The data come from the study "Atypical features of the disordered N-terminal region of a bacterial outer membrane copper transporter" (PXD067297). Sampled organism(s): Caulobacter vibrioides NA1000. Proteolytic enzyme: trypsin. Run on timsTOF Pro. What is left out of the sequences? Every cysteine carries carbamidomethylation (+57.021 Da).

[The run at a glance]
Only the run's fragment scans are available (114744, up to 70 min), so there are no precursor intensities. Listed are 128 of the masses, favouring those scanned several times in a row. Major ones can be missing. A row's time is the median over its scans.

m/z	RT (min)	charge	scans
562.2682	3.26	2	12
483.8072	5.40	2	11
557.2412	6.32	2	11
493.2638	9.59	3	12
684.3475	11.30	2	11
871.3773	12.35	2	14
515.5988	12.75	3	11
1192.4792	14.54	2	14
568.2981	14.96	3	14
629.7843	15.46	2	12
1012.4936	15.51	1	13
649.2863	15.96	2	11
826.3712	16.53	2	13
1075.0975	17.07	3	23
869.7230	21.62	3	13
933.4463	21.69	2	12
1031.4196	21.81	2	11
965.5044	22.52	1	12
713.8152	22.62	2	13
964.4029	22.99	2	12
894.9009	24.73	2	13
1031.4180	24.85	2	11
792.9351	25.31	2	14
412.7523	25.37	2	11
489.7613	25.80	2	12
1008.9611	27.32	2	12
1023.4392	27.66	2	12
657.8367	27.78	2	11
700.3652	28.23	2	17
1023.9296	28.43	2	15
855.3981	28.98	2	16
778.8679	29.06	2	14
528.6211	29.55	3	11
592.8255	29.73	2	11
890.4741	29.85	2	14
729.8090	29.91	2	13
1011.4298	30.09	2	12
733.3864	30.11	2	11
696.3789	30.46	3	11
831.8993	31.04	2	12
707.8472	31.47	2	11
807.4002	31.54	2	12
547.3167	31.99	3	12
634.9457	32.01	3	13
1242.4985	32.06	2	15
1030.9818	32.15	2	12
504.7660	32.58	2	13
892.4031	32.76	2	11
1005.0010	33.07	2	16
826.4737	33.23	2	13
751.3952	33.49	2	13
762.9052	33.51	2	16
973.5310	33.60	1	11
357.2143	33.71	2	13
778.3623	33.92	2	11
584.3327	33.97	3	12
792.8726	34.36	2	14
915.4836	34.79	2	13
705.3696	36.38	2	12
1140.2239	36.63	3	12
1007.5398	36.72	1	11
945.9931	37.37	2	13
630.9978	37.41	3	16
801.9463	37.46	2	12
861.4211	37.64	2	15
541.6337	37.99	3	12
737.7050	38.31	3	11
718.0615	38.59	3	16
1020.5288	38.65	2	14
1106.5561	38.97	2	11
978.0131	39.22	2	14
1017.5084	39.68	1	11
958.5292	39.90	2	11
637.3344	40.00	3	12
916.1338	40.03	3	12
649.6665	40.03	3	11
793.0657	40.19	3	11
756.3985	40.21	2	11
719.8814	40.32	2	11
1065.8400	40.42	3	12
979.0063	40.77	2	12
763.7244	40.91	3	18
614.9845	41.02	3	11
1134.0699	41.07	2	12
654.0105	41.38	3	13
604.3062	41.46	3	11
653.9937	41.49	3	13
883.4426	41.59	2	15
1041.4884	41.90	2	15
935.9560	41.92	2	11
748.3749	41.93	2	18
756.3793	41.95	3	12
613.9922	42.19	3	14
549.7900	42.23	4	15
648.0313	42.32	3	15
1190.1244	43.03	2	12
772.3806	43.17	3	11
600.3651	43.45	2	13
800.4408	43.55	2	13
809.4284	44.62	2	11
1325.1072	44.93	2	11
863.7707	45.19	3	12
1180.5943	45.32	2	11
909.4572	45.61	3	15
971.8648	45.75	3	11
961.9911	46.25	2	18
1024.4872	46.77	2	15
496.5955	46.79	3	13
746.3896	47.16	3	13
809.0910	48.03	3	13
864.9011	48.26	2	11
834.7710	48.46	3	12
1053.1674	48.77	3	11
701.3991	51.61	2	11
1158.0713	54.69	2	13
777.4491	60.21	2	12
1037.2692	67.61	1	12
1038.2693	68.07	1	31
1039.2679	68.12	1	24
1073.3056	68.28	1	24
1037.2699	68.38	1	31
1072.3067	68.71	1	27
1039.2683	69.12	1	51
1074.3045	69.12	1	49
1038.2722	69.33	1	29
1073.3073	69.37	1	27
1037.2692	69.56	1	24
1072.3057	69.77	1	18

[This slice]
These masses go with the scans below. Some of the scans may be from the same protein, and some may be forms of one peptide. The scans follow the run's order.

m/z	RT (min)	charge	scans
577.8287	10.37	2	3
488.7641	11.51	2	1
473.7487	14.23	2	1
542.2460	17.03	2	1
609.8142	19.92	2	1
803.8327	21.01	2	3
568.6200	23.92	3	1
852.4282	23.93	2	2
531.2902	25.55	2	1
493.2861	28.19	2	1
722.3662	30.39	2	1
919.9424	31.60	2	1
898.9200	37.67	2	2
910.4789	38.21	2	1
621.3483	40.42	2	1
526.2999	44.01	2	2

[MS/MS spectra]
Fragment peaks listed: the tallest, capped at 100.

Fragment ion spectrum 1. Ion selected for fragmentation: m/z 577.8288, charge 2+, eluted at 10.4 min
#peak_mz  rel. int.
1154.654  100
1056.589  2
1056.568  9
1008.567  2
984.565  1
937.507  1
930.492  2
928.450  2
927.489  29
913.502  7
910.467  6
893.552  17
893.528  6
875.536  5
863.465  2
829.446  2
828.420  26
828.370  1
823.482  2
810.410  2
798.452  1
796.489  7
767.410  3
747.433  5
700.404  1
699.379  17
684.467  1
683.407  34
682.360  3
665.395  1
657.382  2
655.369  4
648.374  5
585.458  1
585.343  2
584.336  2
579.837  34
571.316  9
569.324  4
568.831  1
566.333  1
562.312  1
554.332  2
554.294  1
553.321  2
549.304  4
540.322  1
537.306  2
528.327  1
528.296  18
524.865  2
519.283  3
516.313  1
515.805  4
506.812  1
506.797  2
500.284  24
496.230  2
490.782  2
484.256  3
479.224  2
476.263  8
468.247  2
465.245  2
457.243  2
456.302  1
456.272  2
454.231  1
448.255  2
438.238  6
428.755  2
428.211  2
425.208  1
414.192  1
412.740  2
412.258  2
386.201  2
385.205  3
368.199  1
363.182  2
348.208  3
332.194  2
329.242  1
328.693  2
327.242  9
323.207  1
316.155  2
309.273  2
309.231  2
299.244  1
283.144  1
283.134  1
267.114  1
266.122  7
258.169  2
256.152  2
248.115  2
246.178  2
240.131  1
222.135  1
Putative peptide: VKVEQAPANAK
Match confidence: 0.99
Source protein: Aerobic-type carbon monoxide dehydrogenase, large subunit CoxL (CCNA_00021, A0A0H3C4A2)
Labelled peaks:
a3: 299.244
b3-H2O: 309.231
b3: 327.242
y3: 332.194
b7-NH3++: 368.199
y4-NH3: 386.201
internal VEQA: 428.211
y5: 500.284
y10-H2O++: 519.283
y10++: 528.296
y6-NH3: 554.294
b5-H2O: 566.333
precursor-H2O++: 568.831
precursor-NH3++: 569.324
y6: 571.316
b5: 584.336
b6: 655.369
y7-NH3: 682.360
y7: 699.379
y8-H2O: 810.410
b8: 823.482
y8: 828.420
y9-NH3: 910.467
y9: 927.489
b9: 937.507
precursor: 1154.654

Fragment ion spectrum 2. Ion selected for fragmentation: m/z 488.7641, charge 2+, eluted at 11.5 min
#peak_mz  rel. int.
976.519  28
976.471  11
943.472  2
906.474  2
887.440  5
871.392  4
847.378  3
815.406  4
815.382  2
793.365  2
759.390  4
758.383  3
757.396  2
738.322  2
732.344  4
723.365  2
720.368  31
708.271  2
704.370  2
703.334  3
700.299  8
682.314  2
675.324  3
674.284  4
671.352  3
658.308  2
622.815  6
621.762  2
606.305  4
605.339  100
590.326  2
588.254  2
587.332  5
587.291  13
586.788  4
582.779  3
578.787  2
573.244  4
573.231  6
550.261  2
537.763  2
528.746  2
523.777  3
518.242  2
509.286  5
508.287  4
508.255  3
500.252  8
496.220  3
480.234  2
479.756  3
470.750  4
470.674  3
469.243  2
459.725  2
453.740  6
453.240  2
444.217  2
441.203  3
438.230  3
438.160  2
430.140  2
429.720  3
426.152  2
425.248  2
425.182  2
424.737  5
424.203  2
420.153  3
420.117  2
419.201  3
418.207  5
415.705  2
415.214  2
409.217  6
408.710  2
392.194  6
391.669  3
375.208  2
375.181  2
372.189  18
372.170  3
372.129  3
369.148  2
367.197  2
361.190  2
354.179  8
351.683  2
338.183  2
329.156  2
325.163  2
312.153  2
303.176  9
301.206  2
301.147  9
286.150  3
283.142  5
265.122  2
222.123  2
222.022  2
Putative peptide: AGKDPVAYR
Match confidence: 0.99
Source protein: Aerobic-type carbon monoxide dehydrogenase, large subunit CoxL (CCNA_00021, A0A0H3C4A2)
Labelled peaks:
y5++: 303.176
internal DPV: 312.153
y2: 338.183
y6-H2O++: 351.683
b4-H2O: 354.179
b4: 372.189
y3-NH3: 392.194
y3: 409.217
y7++: 424.737
y8++: 453.240
b5: 469.243
precursor-H2O++: 479.756
y4: 508.287
y5: 605.339
y6-NH3: 703.334
y6: 720.368
precursor: 976.519

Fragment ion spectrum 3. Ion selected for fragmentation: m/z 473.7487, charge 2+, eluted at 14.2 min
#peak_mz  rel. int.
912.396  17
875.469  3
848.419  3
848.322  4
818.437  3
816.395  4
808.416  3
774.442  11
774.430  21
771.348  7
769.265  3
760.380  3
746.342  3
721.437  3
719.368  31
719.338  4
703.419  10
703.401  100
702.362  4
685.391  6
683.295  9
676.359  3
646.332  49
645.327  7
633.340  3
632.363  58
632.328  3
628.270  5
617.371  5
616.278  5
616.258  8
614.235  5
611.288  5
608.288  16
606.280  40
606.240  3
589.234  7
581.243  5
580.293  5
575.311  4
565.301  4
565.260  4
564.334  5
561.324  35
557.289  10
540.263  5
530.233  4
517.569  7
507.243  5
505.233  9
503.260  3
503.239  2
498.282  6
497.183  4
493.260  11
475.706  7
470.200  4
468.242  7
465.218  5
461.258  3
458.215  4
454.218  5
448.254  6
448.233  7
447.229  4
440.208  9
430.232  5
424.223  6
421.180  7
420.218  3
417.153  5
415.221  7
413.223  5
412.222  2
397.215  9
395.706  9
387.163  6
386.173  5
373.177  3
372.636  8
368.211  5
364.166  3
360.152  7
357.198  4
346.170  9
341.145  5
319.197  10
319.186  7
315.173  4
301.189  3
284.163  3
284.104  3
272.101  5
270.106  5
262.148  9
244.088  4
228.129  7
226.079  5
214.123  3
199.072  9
Putative peptide: GDAAALETAK
Match confidence: 0.90
Source protein: Aerobic-type carbon monoxide dehydrogenase, large subunit CoxL (CCNA_00021, A0A0H3C4A2)
Labelled peaks:
b3-H2O: 226.079
y3-H2O: 301.189
y3: 319.197
b5: 386.173
internal ALET: 415.221
y4-H2O: 430.232
y4: 448.233
y5: 561.324
y6: 632.363
y7-H2O: 685.391
y7: 703.401
y8: 774.430

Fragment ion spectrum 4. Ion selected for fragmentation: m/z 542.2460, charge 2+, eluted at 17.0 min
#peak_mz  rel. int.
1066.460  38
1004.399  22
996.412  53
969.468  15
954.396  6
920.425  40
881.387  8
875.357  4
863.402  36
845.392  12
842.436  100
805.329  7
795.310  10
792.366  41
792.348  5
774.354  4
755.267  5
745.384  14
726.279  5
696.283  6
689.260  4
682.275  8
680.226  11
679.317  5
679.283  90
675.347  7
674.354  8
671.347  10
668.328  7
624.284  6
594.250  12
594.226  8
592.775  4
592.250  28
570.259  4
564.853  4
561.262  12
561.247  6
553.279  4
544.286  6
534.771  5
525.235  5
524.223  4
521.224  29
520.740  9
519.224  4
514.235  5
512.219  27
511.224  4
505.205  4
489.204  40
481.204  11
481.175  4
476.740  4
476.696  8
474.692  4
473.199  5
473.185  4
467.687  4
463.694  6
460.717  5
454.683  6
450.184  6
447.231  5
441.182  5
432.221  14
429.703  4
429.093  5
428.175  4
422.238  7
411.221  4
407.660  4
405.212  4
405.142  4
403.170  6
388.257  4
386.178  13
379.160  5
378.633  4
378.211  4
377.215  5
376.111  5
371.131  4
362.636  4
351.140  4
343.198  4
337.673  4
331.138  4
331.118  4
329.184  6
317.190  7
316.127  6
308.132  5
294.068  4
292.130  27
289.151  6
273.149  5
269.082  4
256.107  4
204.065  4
Putative peptide: YGALSCAEGR
Match confidence: 0.99
Source protein: histidine kinase (CCNA_03272, A0A0H3CB79)
Labelled peaks:
b3: 292.130
internal GALS: 329.184
y6-H2O++: 331.138
b4: 405.212
y4: 432.221
y9++: 460.717
y5: 592.250
y6: 679.283
y7-H2O: 774.354
y7: 792.366
y8-H2O: 845.392
y8: 863.402
y9: 920.425

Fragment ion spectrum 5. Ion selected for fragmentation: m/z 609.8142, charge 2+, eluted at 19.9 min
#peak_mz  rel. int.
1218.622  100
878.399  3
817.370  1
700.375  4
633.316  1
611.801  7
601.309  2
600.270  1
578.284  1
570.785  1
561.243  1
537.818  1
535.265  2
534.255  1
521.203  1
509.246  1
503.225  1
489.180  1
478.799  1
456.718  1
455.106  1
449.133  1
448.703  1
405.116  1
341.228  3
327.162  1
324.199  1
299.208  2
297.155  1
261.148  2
Putative peptide: ALRPFDEGGTR
Match confidence: 0.60
Source protein: histidine kinase (CCNA_03272, A0A0H3CB79), if the peptide is right
Labelled peaks:
b3-NH3: 324.199
b3: 341.228
y9-NH3++: 509.246
precursor-NH3++: 601.309
b6: 700.375
y8: 878.399
precursor: 1218.622

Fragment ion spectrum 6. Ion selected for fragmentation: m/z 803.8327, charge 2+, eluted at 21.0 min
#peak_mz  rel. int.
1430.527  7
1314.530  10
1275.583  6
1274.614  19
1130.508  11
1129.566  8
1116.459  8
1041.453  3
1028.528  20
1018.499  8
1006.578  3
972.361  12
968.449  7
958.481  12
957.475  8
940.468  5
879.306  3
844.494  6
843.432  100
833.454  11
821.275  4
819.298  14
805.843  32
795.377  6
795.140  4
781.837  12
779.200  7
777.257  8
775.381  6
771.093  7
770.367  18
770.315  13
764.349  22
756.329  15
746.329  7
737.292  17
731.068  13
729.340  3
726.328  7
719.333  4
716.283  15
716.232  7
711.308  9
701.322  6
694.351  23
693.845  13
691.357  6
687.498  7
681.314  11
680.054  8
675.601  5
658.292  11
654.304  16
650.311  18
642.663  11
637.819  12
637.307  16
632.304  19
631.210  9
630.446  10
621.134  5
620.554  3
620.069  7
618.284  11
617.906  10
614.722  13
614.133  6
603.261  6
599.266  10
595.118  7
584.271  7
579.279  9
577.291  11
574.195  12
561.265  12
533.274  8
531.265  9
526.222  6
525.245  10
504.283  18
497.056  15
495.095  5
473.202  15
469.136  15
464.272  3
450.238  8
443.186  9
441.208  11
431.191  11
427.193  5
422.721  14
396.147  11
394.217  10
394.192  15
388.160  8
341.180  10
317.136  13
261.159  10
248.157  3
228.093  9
Putative peptide: no reliable match
Seems to contain ions of: GYIGSTANPQNTEVR, charge 2, m/z 803.89; its peaks: b6 579.279, b7 650.311, y7 843.432, y8 957.475, y10 1129.566

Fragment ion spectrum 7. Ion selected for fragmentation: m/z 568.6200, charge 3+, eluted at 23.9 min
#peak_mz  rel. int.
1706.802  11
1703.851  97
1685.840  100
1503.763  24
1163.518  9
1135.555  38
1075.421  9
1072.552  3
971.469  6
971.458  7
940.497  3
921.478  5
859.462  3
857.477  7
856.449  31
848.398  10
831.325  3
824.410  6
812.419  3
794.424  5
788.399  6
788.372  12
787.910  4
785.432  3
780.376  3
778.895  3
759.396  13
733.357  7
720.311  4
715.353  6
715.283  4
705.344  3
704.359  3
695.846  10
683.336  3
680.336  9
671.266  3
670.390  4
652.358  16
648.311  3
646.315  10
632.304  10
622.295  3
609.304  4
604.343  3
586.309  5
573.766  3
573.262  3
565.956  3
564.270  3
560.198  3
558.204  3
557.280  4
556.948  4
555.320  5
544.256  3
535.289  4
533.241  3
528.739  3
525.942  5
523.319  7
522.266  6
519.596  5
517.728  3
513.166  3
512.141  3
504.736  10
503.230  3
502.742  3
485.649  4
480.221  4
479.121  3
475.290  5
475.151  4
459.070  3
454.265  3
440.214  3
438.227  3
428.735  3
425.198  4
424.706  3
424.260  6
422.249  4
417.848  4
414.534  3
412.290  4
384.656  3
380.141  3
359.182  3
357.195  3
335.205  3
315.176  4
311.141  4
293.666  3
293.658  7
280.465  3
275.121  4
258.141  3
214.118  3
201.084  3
Putative peptide: EALKVEWDEEKAEK
Match confidence: 0.99
Source protein: Aerobic-type carbon monoxide dehydrogenase, large subunit CoxL (CCNA_00021, A0A0H3C4A2)
Labelled peaks:
b2: 201.084
y2-H2O: 258.141
y5-H2O++: 293.666
internal ALKV: 412.290
b4-H2O: 424.260
y7++: 424.706
b7++: 428.735
y4: 475.290
b5-H2O: 523.319
internal EWDE: 560.198
y9-H2O++: 573.262
y9-H2O++ isotope: 573.766
y5-H2O: 586.309
b6-H2O: 652.358
b6: 670.390
y11++: 695.846
y6-H2O: 715.353
y13-H2O++: 778.895
y13++: 787.910
y7: 848.398
b7: 856.449
b8: 971.469
y9: 1163.518
y12: 1503.763
precursor: 1703.851

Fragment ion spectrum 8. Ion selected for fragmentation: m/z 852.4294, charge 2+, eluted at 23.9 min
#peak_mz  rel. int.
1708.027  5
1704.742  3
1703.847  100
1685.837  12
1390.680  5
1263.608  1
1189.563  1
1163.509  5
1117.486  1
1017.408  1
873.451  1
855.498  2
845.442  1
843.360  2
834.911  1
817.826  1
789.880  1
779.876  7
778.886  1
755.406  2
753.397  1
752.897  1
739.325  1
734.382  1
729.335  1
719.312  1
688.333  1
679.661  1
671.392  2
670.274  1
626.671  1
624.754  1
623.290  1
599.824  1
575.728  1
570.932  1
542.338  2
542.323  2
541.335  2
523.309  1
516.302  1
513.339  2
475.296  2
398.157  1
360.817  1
Putative peptide: EALKVEWDEEKAEK
Match confidence: 0.60
Source protein: Aerobic-type carbon monoxide dehydrogenase, large subunit CoxL (CCNA_00021, A0A0H3C4A2), if the peptide is right
Labelled peaks:
y4: 475.296
a5: 513.339
b5: 541.335
y10-NH3++: 623.290
y13-H2O++: 778.886
y9: 1163.509
y11: 1390.680
precursor: 1703.847

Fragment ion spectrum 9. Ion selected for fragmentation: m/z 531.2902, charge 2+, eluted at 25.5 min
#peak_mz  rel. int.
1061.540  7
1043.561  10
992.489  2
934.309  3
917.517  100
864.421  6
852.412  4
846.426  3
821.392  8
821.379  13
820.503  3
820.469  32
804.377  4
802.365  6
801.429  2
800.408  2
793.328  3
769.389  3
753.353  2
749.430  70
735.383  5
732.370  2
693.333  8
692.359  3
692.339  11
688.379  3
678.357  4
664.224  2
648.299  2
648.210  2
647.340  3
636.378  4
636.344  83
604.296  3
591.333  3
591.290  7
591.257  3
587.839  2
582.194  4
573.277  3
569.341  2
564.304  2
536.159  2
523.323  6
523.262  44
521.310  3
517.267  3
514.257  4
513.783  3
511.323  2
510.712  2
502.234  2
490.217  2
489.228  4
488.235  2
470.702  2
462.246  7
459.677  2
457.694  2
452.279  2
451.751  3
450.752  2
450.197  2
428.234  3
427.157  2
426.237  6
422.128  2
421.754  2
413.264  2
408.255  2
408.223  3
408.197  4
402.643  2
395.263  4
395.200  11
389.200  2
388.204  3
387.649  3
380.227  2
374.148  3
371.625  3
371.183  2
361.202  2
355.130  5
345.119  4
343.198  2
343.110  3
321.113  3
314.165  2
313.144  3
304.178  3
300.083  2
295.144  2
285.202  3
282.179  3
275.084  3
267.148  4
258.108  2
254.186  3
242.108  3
Putative peptide: GSPAIIQGYR
Match confidence: 0.99
Source protein: Aerobic-type carbon monoxide dehydrogenase, large subunit CoxL (CCNA_00021, A0A0H3C4A2)
Labelled peaks:
internal PAI: 282.179
b4-H2O: 295.144
y3: 395.200
internal PAII: 395.263
b5-H2O: 408.223
b5: 426.237
y8-NH3++: 450.752
b6-H2O: 521.310
y4: 523.262
internal PAIIQ: 523.323
y5: 636.344
y6: 749.430
y7: 820.469
y8: 917.517

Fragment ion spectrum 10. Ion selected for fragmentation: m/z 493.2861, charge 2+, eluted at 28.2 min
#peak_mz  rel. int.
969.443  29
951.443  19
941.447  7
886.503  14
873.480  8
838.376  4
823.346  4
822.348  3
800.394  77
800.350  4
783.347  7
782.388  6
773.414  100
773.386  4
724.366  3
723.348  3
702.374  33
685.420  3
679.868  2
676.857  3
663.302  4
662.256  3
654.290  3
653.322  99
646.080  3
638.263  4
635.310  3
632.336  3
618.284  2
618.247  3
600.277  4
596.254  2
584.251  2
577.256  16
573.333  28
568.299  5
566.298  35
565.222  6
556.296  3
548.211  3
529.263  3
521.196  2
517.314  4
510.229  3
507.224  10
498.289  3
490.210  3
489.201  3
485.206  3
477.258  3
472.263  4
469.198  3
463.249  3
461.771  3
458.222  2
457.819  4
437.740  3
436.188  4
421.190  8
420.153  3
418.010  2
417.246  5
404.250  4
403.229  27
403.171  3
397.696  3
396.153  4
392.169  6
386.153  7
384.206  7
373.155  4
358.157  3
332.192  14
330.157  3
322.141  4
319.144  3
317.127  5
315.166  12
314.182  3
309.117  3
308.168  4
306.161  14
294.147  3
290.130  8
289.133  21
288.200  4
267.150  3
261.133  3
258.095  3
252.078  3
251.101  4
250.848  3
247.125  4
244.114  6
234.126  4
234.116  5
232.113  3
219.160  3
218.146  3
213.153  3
Putative peptide: VLAEGVELR
Match confidence: 0.99
Source protein: histidine kinase (CCNA_03272, A0A0H3CB79)
Labelled peaks:
y2: 288.200
y3: 417.246
y5: 573.333
y6: 702.374
y7: 773.414
y8: 886.503

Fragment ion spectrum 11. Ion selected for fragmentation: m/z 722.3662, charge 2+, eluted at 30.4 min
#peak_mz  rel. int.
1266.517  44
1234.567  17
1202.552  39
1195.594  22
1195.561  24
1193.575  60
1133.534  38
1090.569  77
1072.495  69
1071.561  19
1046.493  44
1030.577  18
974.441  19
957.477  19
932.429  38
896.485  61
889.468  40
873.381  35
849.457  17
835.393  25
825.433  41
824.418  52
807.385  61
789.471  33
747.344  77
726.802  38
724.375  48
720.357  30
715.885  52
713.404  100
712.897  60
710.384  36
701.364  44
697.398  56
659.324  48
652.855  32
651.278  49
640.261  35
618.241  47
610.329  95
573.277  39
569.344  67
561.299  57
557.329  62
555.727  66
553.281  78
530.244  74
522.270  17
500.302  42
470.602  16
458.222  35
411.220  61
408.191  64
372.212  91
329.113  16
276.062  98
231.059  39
Putative peptide: LHYDAFPEVPQK
Match confidence: 0.90
Source protein: histidine kinase (CCNA_03272, A0A0H3CB79)
Labelled peaks:
y6: 697.398
b6: 747.344
b9: 1072.495
y10: 1193.575

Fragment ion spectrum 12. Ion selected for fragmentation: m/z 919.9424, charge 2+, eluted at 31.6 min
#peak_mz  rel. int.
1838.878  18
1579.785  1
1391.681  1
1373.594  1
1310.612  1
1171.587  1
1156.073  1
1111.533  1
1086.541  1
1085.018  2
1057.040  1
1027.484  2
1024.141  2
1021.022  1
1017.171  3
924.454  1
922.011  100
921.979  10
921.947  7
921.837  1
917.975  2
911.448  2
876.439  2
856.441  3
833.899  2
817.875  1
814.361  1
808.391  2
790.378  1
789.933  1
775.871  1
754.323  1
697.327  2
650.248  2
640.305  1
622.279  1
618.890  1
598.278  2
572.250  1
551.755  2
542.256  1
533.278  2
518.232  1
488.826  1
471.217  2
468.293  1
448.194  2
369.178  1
Putative peptide: ATFQSDYAVECVHIAK
Match confidence: 0.90
Source protein: Aerobic-type carbon monoxide dehydrogenase, large subunit CoxL (CCNA_00021, A0A0H3C4A2)
Labelled peaks:
y4: 468.293
b5-NH3: 518.232
y14++: 833.899
y7: 856.441
y10-H2O: 1171.587
y12: 1391.681
precursor: 1838.878

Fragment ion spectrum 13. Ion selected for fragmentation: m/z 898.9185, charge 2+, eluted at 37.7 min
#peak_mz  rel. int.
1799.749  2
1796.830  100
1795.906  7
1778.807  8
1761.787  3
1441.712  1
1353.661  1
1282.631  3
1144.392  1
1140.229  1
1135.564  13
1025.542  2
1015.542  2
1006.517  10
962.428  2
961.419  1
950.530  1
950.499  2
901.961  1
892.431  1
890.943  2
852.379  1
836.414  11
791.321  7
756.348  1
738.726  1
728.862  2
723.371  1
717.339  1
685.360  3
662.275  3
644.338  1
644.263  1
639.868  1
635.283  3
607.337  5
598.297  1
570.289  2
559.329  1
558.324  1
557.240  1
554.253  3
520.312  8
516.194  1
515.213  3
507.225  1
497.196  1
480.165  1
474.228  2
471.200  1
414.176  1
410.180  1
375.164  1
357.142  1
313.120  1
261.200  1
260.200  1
Putative peptide: GPDSSAFEGINDSPYLK
Match confidence: 0.99
Source protein: Aerobic-type carbon monoxide dehydrogenase, large subunit CoxL (CCNA_00021, A0A0H3C4A2)
Labelled peaks:
y2: 260.200
b4: 357.142
b6-H2O: 497.196
b6: 515.213
y4: 520.312
y5: 607.337
b7-H2O: 644.263
b7: 662.275
b8: 791.321
y7: 836.414
b10: 961.419
y9: 1006.517
y10: 1135.564
y11: 1282.631
y12: 1353.661
precursor: 1796.830

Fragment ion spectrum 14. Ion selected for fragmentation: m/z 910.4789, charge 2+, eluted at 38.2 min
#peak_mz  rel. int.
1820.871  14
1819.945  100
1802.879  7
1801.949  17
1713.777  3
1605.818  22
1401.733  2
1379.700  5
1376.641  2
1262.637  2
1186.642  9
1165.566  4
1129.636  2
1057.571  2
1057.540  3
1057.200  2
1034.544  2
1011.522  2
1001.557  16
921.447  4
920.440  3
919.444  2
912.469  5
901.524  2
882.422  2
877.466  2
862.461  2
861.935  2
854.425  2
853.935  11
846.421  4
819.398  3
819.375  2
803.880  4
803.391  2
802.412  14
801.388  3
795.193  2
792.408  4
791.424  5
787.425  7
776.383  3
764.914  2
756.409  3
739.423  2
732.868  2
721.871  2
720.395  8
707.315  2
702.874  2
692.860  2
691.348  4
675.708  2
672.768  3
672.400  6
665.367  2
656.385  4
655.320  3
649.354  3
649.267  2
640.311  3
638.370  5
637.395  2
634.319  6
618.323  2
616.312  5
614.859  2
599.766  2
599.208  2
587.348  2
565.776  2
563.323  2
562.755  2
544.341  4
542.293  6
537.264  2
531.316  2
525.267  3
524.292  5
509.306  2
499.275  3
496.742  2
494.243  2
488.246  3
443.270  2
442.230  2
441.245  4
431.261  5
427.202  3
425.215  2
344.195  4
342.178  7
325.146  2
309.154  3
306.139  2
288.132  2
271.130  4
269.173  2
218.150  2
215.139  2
Putative peptide: LTFGSQGQTLDQLNVAK
Match confidence: 0.99
Source protein: Aerobic-type carbon monoxide dehydrogenase, large subunit CoxL (CCNA_00021, A0A0H3C4A2)
Labelled peaks:
b2: 215.139
y2: 218.150
b3-H2O: 344.195
y4: 431.261
b5-H2O: 488.246
y5: 544.341
b6-H2O: 616.312
b6: 634.319
y6: 672.400
b7: 691.348
y13-NH3++: 692.860
y7: 787.425
b8-H2O: 801.388
b8: 819.398
y16++: 853.935
b9: 920.440
y9: 1001.557
y10: 1129.636
y11: 1186.642
y13: 1401.733
y15: 1605.818
precursor: 1819.945

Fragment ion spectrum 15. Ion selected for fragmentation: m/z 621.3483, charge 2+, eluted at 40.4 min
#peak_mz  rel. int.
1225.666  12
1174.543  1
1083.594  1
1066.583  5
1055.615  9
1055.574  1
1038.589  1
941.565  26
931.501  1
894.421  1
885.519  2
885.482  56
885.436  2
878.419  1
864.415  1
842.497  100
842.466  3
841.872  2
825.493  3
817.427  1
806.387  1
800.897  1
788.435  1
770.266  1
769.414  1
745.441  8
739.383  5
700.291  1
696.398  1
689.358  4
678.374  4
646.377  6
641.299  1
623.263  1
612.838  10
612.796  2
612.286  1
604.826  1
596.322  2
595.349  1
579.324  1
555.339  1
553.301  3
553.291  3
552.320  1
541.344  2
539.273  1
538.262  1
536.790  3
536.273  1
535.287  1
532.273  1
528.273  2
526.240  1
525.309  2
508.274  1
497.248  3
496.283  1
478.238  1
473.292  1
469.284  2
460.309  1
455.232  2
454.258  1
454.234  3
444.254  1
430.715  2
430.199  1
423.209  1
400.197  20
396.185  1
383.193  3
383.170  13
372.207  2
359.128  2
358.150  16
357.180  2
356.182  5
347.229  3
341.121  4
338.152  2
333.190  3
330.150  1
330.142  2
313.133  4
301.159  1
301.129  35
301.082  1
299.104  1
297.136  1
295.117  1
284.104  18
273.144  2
Putative peptide: WNVPVGEITVK
Match confidence: 0.99
Source protein: Aerobic-type carbon monoxide dehydrogenase, large subunit CoxL (CCNA_00021, A0A0H3C4A2)
Labelled peaks:
b2-NH3: 284.104
b2: 301.129
y3: 347.229
a3: 372.207
b3-NH3: 383.170
internal PVGE: 383.193
b3: 400.197
y4: 460.309
b4: 497.248
b5: 596.322
precursor-NH3++: 612.838
y6: 646.377
y7: 745.441
y8: 842.497
y9: 941.565
y10-NH3: 1038.589
y10: 1055.615

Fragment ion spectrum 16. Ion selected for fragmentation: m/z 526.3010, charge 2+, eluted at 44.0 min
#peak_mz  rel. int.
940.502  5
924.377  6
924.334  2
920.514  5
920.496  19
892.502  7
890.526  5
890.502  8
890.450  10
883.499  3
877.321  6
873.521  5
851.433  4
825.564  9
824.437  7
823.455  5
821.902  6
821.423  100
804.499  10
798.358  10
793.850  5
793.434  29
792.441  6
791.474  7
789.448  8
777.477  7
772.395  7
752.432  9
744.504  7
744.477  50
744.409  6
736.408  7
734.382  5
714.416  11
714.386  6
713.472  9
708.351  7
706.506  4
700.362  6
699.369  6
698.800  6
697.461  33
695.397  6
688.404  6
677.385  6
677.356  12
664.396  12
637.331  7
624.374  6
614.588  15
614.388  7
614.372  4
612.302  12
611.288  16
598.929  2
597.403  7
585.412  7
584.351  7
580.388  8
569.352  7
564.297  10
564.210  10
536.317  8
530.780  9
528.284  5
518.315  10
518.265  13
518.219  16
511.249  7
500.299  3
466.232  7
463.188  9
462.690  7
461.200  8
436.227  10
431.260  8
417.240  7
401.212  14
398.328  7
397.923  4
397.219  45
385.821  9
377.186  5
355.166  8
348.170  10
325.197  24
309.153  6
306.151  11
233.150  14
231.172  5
Putative peptide: SGYFRPIVL
Match confidence: 0.99
Source protein: Aerobic-type carbon monoxide dehydrogenase, large subunit CoxL (CCNA_00021, A0A0H3C4A2)
Labelled peaks:
y2: 231.172
b5++: 306.151
y5-NH3: 580.388
y5: 597.403
b5: 611.288
b6: 708.351
y6: 744.477
a7: 793.434
b7: 821.423
y7-NH3: 890.502
a8: 892.502
b8: 920.496

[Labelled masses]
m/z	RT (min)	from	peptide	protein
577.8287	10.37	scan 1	VKVEQAPANAK	Aerobic-type carbon monoxide dehydrogenase, large subunit CoxL (A0A0H3C4A2)
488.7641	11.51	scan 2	AGKDPVAYR	Aerobic-type carbon monoxide dehydrogenase, large subunit CoxL (A0A0H3C4A2)
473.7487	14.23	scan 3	GDAAALETAK	Aerobic-type carbon monoxide dehydrogenase, large subunit CoxL (A0A0H3C4A2)
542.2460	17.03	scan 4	YGALSCAEGR	histidine kinase (A0A0H3CB79)
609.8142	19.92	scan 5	ALRPFDEGGTR (uncertain)	histidine kinase (A0A0H3CB79), if the peptide is right
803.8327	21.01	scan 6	not assigned	-
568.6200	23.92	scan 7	EALKVEWDEEKAEK	Aerobic-type carbon monoxide dehydrogenase, large subunit CoxL (A0A0H3C4A2)
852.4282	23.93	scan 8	EALKVEWDEEKAEK (uncertain)	Aerobic-type carbon monoxide dehydrogenase, large subunit CoxL (A0A0H3C4A2), if the peptide is right
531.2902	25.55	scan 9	GSPAIIQGYR	Aerobic-type carbon monoxide dehydrogenase, large subunit CoxL (A0A0H3C4A2)
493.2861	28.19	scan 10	VLAEGVELR	histidine kinase (A0A0H3CB79)
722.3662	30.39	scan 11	LHYDAFPEVPQK	histidine kinase (A0A0H3CB79)
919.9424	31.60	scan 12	ATFQSDYAVECVHIAK	Aerobic-type carbon monoxide dehydrogenase, large subunit CoxL (A0A0H3C4A2)
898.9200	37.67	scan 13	GPDSSAFEGINDSPYLK	Aerobic-type carbon monoxide dehydrogenase, large subunit CoxL (A0A0H3C4A2)
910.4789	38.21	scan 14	LTFGSQGQTLDQLNVAK	Aerobic-type carbon monoxide dehydrogenase, large subunit CoxL (A0A0H3C4A2)
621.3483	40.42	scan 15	WNVPVGEITVK	Aerobic-type carbon monoxide dehydrogenase, large subunit CoxL (A0A0H3C4A2)
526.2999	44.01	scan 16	SGYFRPIVL	Aerobic-type carbon monoxide dehydrogenase, large subunit CoxL (A0A0H3C4A2)

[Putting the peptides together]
- Scans 1, 2, 3, 7, 9, 12, 13, 14, 15 and 16: 10 peptides of Aerobic-type carbon monoxide dehydrogenase, large subunit CoxL (CCNA_00021, A0A0H3C4A2). These scans cover residues 96-106, 150-160, 284-297, 299-308, 327-336, 371-387, 411-426, 446-454, 490-506 and 550-558 of its 730 residues. Scan 8 may belong here too.
- Scans 4, 10 and 11: 3 peptides of histidine kinase (CCNA_03272, A0A0H3CB79). These scans cover residues 62-73, 81-89 and 385-394 of its 473 residues. Scan 5 may belong here too.